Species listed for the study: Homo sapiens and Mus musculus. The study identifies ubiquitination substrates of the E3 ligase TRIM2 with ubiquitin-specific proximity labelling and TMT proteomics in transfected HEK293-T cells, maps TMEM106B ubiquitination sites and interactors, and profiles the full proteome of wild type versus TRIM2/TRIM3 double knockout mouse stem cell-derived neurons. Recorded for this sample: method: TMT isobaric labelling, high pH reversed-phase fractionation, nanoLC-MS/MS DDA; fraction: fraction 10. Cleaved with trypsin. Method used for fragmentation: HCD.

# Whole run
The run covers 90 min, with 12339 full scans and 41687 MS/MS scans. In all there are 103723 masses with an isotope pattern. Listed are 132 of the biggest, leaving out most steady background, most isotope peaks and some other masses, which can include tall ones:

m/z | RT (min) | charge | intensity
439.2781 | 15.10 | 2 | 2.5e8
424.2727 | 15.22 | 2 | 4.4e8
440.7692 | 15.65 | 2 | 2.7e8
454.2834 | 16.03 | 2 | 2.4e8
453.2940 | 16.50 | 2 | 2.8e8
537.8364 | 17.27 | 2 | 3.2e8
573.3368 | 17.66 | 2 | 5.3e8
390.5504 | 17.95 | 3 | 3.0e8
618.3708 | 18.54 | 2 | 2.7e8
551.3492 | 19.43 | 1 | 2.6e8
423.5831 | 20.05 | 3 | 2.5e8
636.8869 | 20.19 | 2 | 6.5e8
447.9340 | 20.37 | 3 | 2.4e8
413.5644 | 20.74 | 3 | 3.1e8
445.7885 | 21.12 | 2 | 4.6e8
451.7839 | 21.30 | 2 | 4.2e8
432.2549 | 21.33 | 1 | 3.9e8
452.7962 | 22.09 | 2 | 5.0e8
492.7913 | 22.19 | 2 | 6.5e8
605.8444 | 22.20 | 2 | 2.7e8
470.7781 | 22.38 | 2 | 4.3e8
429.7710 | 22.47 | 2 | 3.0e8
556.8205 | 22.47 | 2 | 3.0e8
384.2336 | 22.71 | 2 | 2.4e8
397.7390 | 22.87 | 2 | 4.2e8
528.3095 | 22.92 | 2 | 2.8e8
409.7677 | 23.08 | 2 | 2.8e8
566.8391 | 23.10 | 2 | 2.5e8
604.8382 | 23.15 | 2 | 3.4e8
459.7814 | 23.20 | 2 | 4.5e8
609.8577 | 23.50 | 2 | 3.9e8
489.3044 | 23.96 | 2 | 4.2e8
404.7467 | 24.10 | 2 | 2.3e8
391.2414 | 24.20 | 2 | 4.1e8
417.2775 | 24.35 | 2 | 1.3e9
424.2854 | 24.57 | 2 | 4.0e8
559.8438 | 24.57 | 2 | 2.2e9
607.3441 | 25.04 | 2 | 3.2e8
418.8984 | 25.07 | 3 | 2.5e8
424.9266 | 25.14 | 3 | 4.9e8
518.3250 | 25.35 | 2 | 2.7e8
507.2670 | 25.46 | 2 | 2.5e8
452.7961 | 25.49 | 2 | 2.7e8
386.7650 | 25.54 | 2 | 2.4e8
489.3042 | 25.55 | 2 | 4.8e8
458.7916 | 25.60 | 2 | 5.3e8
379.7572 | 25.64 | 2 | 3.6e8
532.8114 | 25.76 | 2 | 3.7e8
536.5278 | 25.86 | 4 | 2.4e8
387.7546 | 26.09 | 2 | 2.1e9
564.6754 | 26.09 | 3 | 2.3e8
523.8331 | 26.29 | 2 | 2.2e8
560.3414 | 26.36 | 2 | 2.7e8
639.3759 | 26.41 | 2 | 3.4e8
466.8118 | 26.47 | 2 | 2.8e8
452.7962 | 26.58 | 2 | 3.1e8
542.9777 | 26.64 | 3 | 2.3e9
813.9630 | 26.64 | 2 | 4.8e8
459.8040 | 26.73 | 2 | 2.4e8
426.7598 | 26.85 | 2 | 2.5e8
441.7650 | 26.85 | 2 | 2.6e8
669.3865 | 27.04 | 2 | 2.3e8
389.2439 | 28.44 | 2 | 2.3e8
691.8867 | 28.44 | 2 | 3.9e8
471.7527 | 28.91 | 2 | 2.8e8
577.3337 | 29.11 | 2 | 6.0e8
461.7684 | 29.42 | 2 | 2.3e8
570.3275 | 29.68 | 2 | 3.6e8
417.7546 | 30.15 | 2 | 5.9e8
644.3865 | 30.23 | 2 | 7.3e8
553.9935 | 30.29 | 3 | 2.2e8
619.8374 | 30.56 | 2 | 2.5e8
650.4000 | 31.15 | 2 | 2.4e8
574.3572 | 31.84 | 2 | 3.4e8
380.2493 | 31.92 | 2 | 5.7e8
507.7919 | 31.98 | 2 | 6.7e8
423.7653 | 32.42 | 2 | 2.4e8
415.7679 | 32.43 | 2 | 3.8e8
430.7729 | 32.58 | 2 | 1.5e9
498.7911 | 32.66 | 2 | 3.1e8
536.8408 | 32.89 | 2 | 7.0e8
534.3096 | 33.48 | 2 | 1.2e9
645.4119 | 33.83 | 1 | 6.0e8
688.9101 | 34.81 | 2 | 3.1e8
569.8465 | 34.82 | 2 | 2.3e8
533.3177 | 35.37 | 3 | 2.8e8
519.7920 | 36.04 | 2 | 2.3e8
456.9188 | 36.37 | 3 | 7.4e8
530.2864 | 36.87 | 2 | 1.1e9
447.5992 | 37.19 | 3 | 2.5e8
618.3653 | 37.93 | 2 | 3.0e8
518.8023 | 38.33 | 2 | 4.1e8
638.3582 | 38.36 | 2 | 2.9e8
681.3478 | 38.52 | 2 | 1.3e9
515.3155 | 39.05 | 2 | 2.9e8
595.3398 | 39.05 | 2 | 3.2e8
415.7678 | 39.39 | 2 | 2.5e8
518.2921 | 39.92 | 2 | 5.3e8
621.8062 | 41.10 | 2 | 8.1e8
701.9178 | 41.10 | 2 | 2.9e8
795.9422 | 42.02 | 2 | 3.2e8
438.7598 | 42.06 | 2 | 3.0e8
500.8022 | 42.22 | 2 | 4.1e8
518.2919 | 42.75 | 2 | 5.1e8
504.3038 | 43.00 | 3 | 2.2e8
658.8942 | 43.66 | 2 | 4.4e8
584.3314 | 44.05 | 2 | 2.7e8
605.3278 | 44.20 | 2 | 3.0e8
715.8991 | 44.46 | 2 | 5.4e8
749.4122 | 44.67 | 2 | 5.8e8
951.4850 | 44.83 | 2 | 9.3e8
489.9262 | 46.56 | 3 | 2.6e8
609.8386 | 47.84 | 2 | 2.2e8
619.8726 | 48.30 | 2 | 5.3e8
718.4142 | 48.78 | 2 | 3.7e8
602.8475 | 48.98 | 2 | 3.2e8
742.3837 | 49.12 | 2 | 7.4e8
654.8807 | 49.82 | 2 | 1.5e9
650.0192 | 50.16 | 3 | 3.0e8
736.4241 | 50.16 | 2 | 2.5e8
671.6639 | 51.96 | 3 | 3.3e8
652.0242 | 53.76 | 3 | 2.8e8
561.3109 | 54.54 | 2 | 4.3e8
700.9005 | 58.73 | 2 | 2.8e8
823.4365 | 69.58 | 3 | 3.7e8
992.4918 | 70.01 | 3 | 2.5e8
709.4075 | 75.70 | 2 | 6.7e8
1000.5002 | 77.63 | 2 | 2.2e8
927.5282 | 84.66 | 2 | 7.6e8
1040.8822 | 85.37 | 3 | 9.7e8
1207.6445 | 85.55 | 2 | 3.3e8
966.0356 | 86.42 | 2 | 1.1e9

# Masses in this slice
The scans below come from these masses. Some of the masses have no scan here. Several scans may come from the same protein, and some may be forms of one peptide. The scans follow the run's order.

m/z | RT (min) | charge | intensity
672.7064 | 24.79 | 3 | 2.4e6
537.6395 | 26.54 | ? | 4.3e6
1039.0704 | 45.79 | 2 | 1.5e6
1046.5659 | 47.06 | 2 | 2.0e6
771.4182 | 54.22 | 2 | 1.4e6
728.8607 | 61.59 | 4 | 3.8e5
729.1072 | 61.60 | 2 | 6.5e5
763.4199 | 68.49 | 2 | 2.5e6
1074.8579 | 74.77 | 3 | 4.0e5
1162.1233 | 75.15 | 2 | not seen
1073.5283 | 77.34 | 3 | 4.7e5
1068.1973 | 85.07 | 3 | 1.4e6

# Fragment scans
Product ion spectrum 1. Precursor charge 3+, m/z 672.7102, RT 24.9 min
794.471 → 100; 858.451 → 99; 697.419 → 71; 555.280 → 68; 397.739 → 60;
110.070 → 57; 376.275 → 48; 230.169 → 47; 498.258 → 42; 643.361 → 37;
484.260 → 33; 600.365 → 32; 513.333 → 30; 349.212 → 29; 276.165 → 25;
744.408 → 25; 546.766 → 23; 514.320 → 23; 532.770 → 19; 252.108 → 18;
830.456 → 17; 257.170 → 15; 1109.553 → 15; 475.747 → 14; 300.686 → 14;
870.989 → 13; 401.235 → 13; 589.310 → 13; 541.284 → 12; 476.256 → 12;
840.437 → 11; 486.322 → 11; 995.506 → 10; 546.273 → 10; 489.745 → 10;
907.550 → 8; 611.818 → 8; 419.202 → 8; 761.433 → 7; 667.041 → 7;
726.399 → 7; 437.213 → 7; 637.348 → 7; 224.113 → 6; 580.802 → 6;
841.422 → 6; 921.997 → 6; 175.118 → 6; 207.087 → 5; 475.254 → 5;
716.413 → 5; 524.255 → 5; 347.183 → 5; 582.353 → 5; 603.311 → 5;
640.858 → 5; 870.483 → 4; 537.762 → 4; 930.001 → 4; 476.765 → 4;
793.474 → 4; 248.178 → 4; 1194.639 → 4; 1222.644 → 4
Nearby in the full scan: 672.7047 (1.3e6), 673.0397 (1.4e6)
Fragment assignments: y1 = 376.275; y2 = 513.333; y2++ = 257.170; y3 = 600.365; y3++ = 300.686; y4 = 697.419; y4++ = 349.212; y5 = 794.471; y5++ = 397.739; y6 = 907.550; b2 = 401.235; b3 = 514.320; b4 = 643.361; b5 = 744.408; b6 = 858.451; b7 = 995.506; b7++ = 498.258; b8 = 1109.553; b8++ = 555.280; b9 = 1222.644; b9++ = 611.818; y3-H2O = 582.353; b5-H2O = 726.399; b6-H2O = 840.437; b6-NH3 = 841.422; b7-NH3++ = 489.745; b8-H2O++ = 546.273; b8-NH3++ = 546.766; b9-NH3++ = 603.311; a3 = 486.322; a5 = 716.413; a6 = 830.456; a9 = 1194.639; int NH-CO = 224.113; int NH = 252.108; int PPSH = 419.202; immonium H = 110.070; whole tag = 230.169
Peptide: (+229.16)-GNIETNHNLPPSHK(+229.16)
Assignment confidence: 90%
Protein: Isocitrate dehydrogenase [NAD] subunit gamma 1, mitochondrial (Idh3g, P70404)

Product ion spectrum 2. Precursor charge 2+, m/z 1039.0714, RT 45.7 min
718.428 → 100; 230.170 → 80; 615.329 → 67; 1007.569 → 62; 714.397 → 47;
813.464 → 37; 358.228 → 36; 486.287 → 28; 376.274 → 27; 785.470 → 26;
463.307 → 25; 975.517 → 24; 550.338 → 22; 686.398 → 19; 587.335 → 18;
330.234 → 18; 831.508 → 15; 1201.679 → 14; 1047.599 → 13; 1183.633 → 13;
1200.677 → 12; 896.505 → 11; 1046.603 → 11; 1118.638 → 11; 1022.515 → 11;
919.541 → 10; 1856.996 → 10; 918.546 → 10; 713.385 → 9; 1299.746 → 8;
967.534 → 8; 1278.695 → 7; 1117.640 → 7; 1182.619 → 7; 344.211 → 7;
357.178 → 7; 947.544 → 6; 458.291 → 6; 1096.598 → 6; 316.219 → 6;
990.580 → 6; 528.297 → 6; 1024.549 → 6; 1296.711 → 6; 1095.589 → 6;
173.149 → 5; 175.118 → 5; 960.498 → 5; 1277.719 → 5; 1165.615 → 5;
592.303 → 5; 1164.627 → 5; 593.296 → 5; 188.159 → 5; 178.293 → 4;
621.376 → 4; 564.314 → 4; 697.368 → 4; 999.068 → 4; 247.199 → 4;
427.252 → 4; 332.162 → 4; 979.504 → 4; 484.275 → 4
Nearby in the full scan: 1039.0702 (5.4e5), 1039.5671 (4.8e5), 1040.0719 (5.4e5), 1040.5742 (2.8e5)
Fragment assignments: y1 = 376.274; y2 = 463.307; y3 = 550.338; y4 = 621.376; y5 = 718.428; y6 = 831.508; y7 = 918.546; y9 = 1046.603; y10 = 1117.640; b1 = 358.228; b2 = 486.287; b3 = 615.329; b4 = 714.397; b5 = 813.464; b6 = 960.498; y11-CH4SO = 1200.677; y12-CH4SO = 1299.746; b4-NH3 = 697.368; b6-CH4SO = 896.505; b7-CH4SO = 967.534; a1 = 330.234; a2 = 458.291; a3 = 587.335; a4 = 686.398; a5 = 785.470; int QEV = 357.178; whole tag = 230.170; y9 iso1 = 1047.599; y11-CH4SO iso1 = 1201.679
Peptide: (+229.16)-QQEVVM(+15.99)AGASLPASSK(+229.16)
Assignment confidence: 99%
Protein: Golgi resident protein GCP60 (Acbd3, Q8BMP6)

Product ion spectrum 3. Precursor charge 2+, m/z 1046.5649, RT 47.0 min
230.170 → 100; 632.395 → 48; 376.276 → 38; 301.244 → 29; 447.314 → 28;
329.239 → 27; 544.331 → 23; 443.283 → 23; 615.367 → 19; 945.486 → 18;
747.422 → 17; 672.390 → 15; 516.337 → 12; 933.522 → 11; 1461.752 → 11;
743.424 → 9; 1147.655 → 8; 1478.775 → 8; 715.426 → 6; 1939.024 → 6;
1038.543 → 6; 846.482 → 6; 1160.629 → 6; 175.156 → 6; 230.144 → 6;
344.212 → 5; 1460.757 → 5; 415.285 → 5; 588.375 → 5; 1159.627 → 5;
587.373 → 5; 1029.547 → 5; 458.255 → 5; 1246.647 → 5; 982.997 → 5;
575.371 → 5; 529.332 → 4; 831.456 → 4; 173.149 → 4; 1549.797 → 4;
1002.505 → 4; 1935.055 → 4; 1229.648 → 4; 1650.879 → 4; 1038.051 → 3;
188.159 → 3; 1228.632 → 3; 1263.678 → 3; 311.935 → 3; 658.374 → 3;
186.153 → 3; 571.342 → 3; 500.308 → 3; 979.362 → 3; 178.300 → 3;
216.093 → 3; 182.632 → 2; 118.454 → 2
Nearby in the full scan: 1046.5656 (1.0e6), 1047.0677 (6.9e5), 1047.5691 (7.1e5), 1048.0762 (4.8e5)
Fragment assignments: y1 = 376.276; y2 = 447.314; y3 = 575.371; y4 = 632.395; y5 = 747.422; y6 = 846.482; y7 = 933.522; y9 = 1147.655; b1 = 329.239; b2 = 443.283; b3 = 544.331; b4 = 615.367; b5 = 672.390; b6 = 743.424; b8 = 945.486; b10 = 1159.627; b11 = 1246.647; b13 = 1460.757; b11-H2O = 1228.632; a1 = 301.244; a2 = 415.285; a3 = 516.337; a4 = 587.373; prec-NH3++ = 1038.051; whole tag = 230.170; b10 iso1 = 1160.629
Peptide: (+229.16)-VNTAGASDTLSVN(+0.98)GQAK(+229.16)
Assignment confidence: 99%
Protein: Golgi resident protein GCP60 (Acbd3, Q8BMP6)

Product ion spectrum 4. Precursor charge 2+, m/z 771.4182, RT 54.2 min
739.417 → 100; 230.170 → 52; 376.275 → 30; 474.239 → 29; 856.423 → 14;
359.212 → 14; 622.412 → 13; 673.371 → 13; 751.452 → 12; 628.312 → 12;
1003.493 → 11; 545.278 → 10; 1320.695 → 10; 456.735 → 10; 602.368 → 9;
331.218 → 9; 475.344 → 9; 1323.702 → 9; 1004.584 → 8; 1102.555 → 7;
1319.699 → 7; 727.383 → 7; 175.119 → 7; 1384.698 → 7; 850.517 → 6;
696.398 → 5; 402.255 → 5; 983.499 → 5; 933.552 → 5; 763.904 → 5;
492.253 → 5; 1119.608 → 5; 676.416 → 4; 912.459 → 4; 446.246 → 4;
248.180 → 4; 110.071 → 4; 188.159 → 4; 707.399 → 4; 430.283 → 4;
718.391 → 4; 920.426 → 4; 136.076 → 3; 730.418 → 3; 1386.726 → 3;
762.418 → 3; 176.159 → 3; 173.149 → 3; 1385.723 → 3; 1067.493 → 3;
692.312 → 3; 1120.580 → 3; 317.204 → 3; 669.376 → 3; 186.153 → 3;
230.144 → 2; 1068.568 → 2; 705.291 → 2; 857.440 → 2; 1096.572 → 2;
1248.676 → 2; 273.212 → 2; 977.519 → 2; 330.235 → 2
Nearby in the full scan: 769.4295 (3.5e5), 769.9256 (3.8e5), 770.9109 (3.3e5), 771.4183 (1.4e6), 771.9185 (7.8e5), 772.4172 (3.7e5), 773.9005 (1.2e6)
Fragment assignments: y1 = 376.275; y2 = 475.344; y3 = 622.412; y4 = 751.452; y5 = 850.517; b1 = 359.212; b2 = 474.239; b3 = 545.278; b4 = 692.312; b6 = 920.426; b7 = 1067.493; b4-CH4SO = 628.312; b5-CH4SO = 727.383; b6-CH4SO = 856.423; b7-CH4SO = 1003.493; b8-CH4SO = 1102.555; a1 = 331.218; a2 = 446.246; prec-CH4SO++ = 739.417; prec-H2O++ = 762.418; whole tag = 230.170
Peptide: (+229.16)-EDAM(+15.99)VEFVK(+229.16)
Assignment confidence: 99%
Protein: Golgi resident protein GCP60 (Acbd3, Q8BMP6)

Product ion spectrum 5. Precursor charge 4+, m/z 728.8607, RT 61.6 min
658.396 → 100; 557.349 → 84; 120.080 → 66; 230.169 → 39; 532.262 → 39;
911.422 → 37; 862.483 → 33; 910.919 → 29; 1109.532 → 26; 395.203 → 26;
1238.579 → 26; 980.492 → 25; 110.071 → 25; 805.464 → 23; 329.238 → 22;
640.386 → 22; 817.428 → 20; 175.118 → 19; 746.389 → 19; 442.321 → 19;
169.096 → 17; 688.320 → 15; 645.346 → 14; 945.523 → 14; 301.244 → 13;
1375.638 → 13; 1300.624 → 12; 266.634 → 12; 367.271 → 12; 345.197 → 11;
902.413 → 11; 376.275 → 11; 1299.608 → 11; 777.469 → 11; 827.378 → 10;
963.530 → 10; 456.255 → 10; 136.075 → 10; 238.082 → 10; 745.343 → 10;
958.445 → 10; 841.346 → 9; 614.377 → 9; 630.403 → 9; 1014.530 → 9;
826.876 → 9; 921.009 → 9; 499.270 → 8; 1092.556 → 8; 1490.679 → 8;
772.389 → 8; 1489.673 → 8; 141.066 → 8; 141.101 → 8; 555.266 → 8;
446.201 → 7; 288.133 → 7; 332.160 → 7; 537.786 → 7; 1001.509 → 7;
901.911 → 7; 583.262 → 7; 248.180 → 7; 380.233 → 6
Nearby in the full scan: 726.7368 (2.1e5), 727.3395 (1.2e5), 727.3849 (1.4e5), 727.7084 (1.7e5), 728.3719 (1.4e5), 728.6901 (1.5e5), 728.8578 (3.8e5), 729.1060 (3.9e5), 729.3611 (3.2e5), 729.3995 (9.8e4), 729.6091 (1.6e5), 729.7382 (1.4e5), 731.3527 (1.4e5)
Fragment assignments: y1 = 175.118; y3 = 395.203; y4 = 532.262; y4++ = 266.634; y5 = 645.346; y6 = 746.389; y7 = 817.428; y8 = 980.492; y9 = 1109.532; y9++ = 555.266; y10 = 1238.579; y11 = 1375.638; y11++ = 688.320; y12 = 1489.673; y12++ = 745.343; y13++ = 826.876; y15++ = 910.919; b1 = 329.238; b2 = 442.321; b3 = 557.349; b4 = 658.396; b5 = 805.464; b6 = 862.483; b7 = 963.530; y15-H2O++ = 901.911; y15-NH3++ = 902.413; b4-H2O = 640.386; b7-H2O = 945.523; b15-NH3++ = 958.445; a1 = 301.244; a4 = 630.403; a5 = 777.469; int PA-CO = 141.101; int PA = 169.096; int PAY = 332.160; int PAYN = 446.201; int PAYNH = 583.262; immonium H = 110.071; immonium F = 120.080; immonium Y = 136.075; whole tag = 230.169; y13++ iso1 = 827.378; y15++ iso1 = 911.422; y12 iso1 = 1490.679
Peptide: (+229.16)-VIDTFGTEPAYNHEEYATLHGYR
Assignment confidence: 90%
Protein: Alpha-1,6-mannosylglycoprotein 6-beta-N-acetylglucosaminyltransferase B (Mgat5b, Q765H6)

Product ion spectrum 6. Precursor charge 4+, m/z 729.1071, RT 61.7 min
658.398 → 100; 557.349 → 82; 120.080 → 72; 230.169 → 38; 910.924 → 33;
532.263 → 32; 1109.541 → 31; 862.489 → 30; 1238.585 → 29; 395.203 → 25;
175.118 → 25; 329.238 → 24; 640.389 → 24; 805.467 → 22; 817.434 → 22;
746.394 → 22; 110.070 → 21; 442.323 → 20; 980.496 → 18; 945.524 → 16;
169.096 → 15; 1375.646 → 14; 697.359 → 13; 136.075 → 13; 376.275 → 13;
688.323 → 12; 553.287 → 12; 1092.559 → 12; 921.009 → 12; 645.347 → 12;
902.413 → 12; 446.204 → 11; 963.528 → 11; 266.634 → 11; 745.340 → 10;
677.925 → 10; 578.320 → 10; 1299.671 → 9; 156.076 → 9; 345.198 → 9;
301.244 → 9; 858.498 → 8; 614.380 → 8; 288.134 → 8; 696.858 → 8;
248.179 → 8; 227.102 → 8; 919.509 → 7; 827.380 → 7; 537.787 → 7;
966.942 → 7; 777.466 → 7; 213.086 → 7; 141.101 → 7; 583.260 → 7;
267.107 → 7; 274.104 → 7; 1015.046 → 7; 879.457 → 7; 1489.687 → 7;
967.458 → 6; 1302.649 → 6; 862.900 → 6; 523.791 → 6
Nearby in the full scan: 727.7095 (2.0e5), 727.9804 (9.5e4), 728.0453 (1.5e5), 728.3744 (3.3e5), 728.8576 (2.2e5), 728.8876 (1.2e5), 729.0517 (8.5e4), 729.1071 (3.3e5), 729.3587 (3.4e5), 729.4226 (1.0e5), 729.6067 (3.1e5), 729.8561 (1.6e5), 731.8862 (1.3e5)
Fragment assignments: y1 = 175.118; y3 = 395.203; y4 = 532.263; y4++ = 266.634; y5 = 645.347; y6 = 746.394; y7 = 817.434; y8 = 980.496; y9 = 1109.541; y10 = 1238.585; y11 = 1375.646; y11++ = 688.323; y12 = 1489.687; y12++ = 745.340; y15++ = 910.924; b1 = 329.238; b2 = 442.323; b3 = 557.349; b4 = 658.398; b5 = 805.467; b6 = 862.489; b7 = 963.528; y15-NH3++ = 902.413; y16-NH3++ = 966.942; b4-H2O = 640.389; b7-H2O = 945.524; a1 = 301.244; a5 = 777.466; int PA-CO = 141.101; int PA = 169.096; int EP = 227.102; int HE = 267.107; int PAYN = 446.204; int PAYNH = 583.260; immonium H = 110.070; immonium F = 120.080; immonium Y = 136.075; whole tag = 230.169
Peptide: (+229.16)-VIDTFGTEPAYNHEEYATLHGYR with an M+1 precursor
Assignment confidence: 99%
Protein: Alpha-1,6-mannosylglycoprotein 6-beta-N-acetylglucosaminyltransferase B (Mgat5b, Q765H6)

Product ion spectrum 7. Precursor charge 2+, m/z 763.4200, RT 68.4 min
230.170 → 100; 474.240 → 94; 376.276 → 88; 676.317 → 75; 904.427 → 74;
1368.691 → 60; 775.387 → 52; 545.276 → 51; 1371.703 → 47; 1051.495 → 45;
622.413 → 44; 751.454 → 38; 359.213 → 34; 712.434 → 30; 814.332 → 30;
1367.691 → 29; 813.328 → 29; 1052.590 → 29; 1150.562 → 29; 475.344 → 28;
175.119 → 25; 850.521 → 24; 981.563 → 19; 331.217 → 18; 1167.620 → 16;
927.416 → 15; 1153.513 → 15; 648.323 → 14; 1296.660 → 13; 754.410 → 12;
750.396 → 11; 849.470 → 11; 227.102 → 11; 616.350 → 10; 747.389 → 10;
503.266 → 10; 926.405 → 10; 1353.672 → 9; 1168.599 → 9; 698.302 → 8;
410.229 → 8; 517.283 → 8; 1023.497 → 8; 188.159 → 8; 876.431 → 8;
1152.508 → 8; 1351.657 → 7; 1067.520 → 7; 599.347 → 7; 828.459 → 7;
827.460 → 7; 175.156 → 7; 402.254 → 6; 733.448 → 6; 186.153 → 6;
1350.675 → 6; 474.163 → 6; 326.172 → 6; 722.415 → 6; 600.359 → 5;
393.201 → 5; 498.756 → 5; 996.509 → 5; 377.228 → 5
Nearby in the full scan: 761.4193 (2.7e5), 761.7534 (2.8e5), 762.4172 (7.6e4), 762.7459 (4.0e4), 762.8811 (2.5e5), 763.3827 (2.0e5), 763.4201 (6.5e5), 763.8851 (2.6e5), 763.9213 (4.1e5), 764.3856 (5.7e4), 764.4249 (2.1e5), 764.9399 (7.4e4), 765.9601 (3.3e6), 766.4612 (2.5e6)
Relative to scan 4, this peptide measures about 16.00 Da lighter. Recurring here: scan 4's b1, b2, b3, y1, y2, y3, y4 and y5. Shifted by that mass: scan 4's b4 to 676.317, b6 to 904.427, b7 to 1051.495.
Fragment assignments: y1 = 376.276; y2 = 475.344; y3 = 622.413; y4 = 751.454; y5 = 850.521; y6 = 981.563; y8 = 1167.620; b1 = 359.213; b2 = 474.240; b3 = 545.276; b4 = 676.317; b5 = 775.387; b6 = 904.427; b7 = 1051.495; b8 = 1150.562; y4-H2O = 733.448; a1 = 331.217; a3 = 517.283; a4 = 648.323; a5 = 747.389; a6 = 876.431; a7 = 1023.497; prec-H2O++ = 754.410; whole tag = 230.170
Peptide: (+229.16)-EDAMVEFVK(+229.16)
Assignment confidence: 99%
Protein: Golgi resident protein GCP60 (Acbd3, Q8BMP6)

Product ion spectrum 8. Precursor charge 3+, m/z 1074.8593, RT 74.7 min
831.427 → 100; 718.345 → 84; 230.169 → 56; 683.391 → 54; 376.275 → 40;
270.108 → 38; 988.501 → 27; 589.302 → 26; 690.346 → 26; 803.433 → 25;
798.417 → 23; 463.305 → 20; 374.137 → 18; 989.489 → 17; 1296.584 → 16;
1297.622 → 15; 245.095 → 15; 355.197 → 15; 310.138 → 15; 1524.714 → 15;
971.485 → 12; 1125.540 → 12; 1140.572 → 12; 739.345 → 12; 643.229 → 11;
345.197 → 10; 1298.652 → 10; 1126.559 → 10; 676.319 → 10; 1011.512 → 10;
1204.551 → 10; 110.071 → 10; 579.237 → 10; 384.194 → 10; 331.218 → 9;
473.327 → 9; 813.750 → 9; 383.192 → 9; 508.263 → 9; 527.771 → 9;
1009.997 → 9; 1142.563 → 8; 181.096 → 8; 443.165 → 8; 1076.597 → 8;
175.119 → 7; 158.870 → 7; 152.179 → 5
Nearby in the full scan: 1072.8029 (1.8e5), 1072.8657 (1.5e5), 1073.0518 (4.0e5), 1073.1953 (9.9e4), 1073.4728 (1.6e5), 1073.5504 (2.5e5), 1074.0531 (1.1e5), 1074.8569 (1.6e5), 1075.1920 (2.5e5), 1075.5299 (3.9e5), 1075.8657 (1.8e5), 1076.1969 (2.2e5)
Fragment assignments: y1 = 376.275; y2 = 463.305; y4 = 683.391; y5 = 798.417; y6 = 988.501; y7 = 1125.540; y17++ = 1009.997; b1 = 331.218; b3 = 589.302; b4 = 718.345; b5 = 831.427; b8 = 1204.551; b7-CH4SO = 1011.512; a4 = 690.346; a5 = 803.433; int PM(+15.99) = 245.095; int PGD = 270.108; int PM(+15.99)E = 374.137; int PGDI = 383.192; int HW(+3.99)D = 443.165; immonium H = 110.071; whole tag = 230.169
Peptide: (+229.16)-TEEEIPM(+15.99)EPGDIIGVAGNHW(+3.99)DGYSK(+229.16)
Assignment confidence: 35%
Alternatives: other (65%)
Protein: Alpha-(1,6)-fucosyltransferase (Fut8, Q9WTS2), if the peptide is right

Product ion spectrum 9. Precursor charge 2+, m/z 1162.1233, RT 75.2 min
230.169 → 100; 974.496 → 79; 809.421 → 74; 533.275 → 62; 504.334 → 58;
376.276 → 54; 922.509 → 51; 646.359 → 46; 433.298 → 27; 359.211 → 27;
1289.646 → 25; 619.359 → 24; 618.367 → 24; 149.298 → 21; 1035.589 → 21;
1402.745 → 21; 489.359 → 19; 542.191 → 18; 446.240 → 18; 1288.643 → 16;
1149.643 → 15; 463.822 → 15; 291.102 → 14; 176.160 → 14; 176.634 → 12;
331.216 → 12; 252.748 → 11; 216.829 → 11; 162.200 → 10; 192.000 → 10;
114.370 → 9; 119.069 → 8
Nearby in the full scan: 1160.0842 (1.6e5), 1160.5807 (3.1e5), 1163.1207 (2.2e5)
Fragment assignments: y1 = 376.276; y2 = 433.298; y3 = 504.334; y4 = 619.359; y7 = 974.496; y11 = 1288.643; b1 = 359.211; b2 = 446.240; b3 = 533.275; b4 = 646.359; b5 = 809.421; b6 = 922.509; b7 = 1035.589; b9 = 1149.643; a1 = 331.216; a4 = 618.367; whole tag = 230.169; y11 iso1 = 1289.646
Peptide: (+229.16)-ESSIYLIGGSIPEEDAGK(+229.16)
Assignment confidence: 99%
Protein: Omega-amidase NIT2 (Nit2, Q9JHW2)

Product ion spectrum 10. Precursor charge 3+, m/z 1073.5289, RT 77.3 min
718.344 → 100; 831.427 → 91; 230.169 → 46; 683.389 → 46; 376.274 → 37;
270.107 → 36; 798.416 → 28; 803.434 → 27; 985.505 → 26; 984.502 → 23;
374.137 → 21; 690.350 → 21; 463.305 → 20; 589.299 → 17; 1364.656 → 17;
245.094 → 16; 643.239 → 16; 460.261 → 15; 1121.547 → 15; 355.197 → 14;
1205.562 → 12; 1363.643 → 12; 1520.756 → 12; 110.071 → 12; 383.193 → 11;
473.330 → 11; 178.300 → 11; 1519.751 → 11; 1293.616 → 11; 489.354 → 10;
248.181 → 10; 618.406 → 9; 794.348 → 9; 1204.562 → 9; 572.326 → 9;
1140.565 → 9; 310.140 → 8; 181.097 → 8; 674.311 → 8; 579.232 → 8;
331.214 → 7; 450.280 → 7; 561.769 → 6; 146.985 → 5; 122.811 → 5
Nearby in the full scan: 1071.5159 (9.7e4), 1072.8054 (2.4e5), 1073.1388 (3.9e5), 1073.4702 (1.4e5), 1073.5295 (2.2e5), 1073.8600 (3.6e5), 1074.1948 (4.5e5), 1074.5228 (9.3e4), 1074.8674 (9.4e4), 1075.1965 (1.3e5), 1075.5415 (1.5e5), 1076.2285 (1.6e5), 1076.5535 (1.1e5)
Fragment assignments: y1 = 376.274; y2 = 463.305; y4 = 683.389; y5 = 798.416; y6 = 984.502; y7 = 1121.547; y10 = 1363.643; y12 = 1519.751; b1 = 331.214; b2 = 460.261; b3 = 589.299; b4 = 718.344; b5 = 831.427; b8 = 1204.562; b8-CH4SO = 1140.565; a4 = 690.350; a5 = 803.434; int PM(+15.99) = 245.094; int PGD = 270.107; int PM(+15.99)E = 374.137; int PGDI = 383.193; int PM(+15.99)EPGD = 643.239; immonium H = 110.071; whole tag = 230.169; y6 iso1 = 985.505; b8 iso1 = 1205.562; y10 iso1 = 1364.656; y12 iso1 = 1520.756
Peptide: (+229.16)-TEEEIPM(+15.99)EPGDIIGVAGNHWDGYSK(+229.16)
Assignment confidence: 99%
Protein: Alpha-(1,6)-fucosyltransferase (Fut8, Q9WTS2)

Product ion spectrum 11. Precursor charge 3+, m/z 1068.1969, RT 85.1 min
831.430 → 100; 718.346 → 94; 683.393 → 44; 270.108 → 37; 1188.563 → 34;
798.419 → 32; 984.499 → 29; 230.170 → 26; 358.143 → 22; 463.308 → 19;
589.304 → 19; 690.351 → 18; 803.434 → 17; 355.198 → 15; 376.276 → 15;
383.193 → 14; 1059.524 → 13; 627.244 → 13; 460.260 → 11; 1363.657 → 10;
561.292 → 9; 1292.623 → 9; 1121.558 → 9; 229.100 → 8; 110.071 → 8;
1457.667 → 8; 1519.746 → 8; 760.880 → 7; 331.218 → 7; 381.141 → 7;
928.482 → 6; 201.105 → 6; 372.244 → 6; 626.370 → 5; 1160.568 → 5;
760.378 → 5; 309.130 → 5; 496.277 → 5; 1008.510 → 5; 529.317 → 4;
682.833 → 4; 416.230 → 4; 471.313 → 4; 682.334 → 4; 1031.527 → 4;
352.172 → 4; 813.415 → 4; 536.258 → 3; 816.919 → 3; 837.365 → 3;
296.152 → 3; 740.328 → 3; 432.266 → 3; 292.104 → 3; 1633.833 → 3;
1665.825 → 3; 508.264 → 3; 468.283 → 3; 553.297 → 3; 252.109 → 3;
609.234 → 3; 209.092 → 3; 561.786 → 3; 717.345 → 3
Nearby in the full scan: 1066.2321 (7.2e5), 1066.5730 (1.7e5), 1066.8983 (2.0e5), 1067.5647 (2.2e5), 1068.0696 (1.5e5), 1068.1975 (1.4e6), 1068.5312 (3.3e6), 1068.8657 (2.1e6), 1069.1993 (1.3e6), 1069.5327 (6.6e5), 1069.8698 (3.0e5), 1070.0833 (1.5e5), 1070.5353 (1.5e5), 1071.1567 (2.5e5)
Relative to scan 10, the neutral mass is about 16.00 Da lighter. Recurring here: scan 10's y1, y2, y4, y5, y6, y7, y10 and y12. Moved by the same mass: that scan's b8 to 1188.563.
Fragment assignments: y1 = 376.276; y2 = 463.308; y3 = 626.370; y4 = 683.393; y5 = 798.419; y6 = 984.499; y7 = 1121.558; y9 = 1292.623; y10 = 1363.657; y10++ = 682.334; y12 = 1519.746; y12++ = 760.378; y13++ = 816.919; b1 = 331.218; b2 = 460.260; b3 = 589.304; b4 = 718.346; b5 = 831.430; b6 = 928.482; b7 = 1059.524; b8 = 1188.563; b11 = 1457.667; b5-H2O = 813.415; b13-H2O = 1665.825; a2 = 432.266; a4 = 690.351; a5 = 803.434; a7 = 1031.527; a8 = 1160.568; int PM-CO = 201.105; int PM = 229.100; int NH = 252.109; int PGD = 270.108; int GNH = 309.130; int PME = 358.143; int PGDI = 383.193; int PGDII = 496.277; int PGDIIG = 553.297; int PMEPGD = 627.244; immonium H = 110.071; whole tag = 230.170; y10++ iso1 = 682.833; y12++ iso1 = 760.880
Peptide: (+229.16)-TEEEIPMEPGDIIGVAGNHWDGYSK(+229.16)
Assignment confidence: 99%
Protein: Alpha-(1,6)-fucosyltransferase (Fut8, Q9WTS2)

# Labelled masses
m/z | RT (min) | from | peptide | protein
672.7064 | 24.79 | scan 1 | (+229.16)-GNIETNHNLPPSHK(+229.16) | Idh3g
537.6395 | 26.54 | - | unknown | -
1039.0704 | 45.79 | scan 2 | (+229.16)-QQEVVM(+15.99)AGASLPASSK(+229.16) | Acbd3
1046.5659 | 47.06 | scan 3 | (+229.16)-VNTAGASDTLSVN(+0.98)GQAK(+229.16) | Acbd3
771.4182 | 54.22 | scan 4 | (+229.16)-EDAM(+15.99)VEFVK(+229.16) | Acbd3
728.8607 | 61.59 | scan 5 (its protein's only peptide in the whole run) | (+229.16)-VIDTFGTEPAYNHEEYATLHGYR | Mgat5b (rests on one peptide)
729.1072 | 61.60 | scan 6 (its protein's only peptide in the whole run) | (+229.16)-VIDTFGTEPAYNHEEYATLHGYR with an M+1 precursor | Mgat5b (rests on one peptide)
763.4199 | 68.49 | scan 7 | (+229.16)-EDAMVEFVK(+229.16) | Acbd3
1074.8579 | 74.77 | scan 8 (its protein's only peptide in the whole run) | (+229.16)-TEEEIPM(+15.99)EPGDIIGVAGNHW(+3.99)DGYSK(+229.16) (only a guess) | Fut8, if the peptide is right (rests on one peptide)
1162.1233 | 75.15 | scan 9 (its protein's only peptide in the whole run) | (+229.16)-ESSIYLIGGSIPEEDAGK(+229.16) | Nit2 (rests on one peptide)
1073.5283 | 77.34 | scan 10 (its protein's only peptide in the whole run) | (+229.16)-TEEEIPM(+15.99)EPGDIIGVAGNHWDGYSK(+229.16) | Fut8 (rests on one peptide)
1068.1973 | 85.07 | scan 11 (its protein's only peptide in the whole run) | (+229.16)-TEEEIPMEPGDIIGVAGNHWDGYSK(+229.16) | Fut8 (rests on one peptide)

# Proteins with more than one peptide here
- Scans 2, 3, 4 and 7: 3 peptides of Golgi resident protein GCP60 (Acbd3, Q8BMP6). These scans cover residues 152-160 and 304-336 of its 525 residues.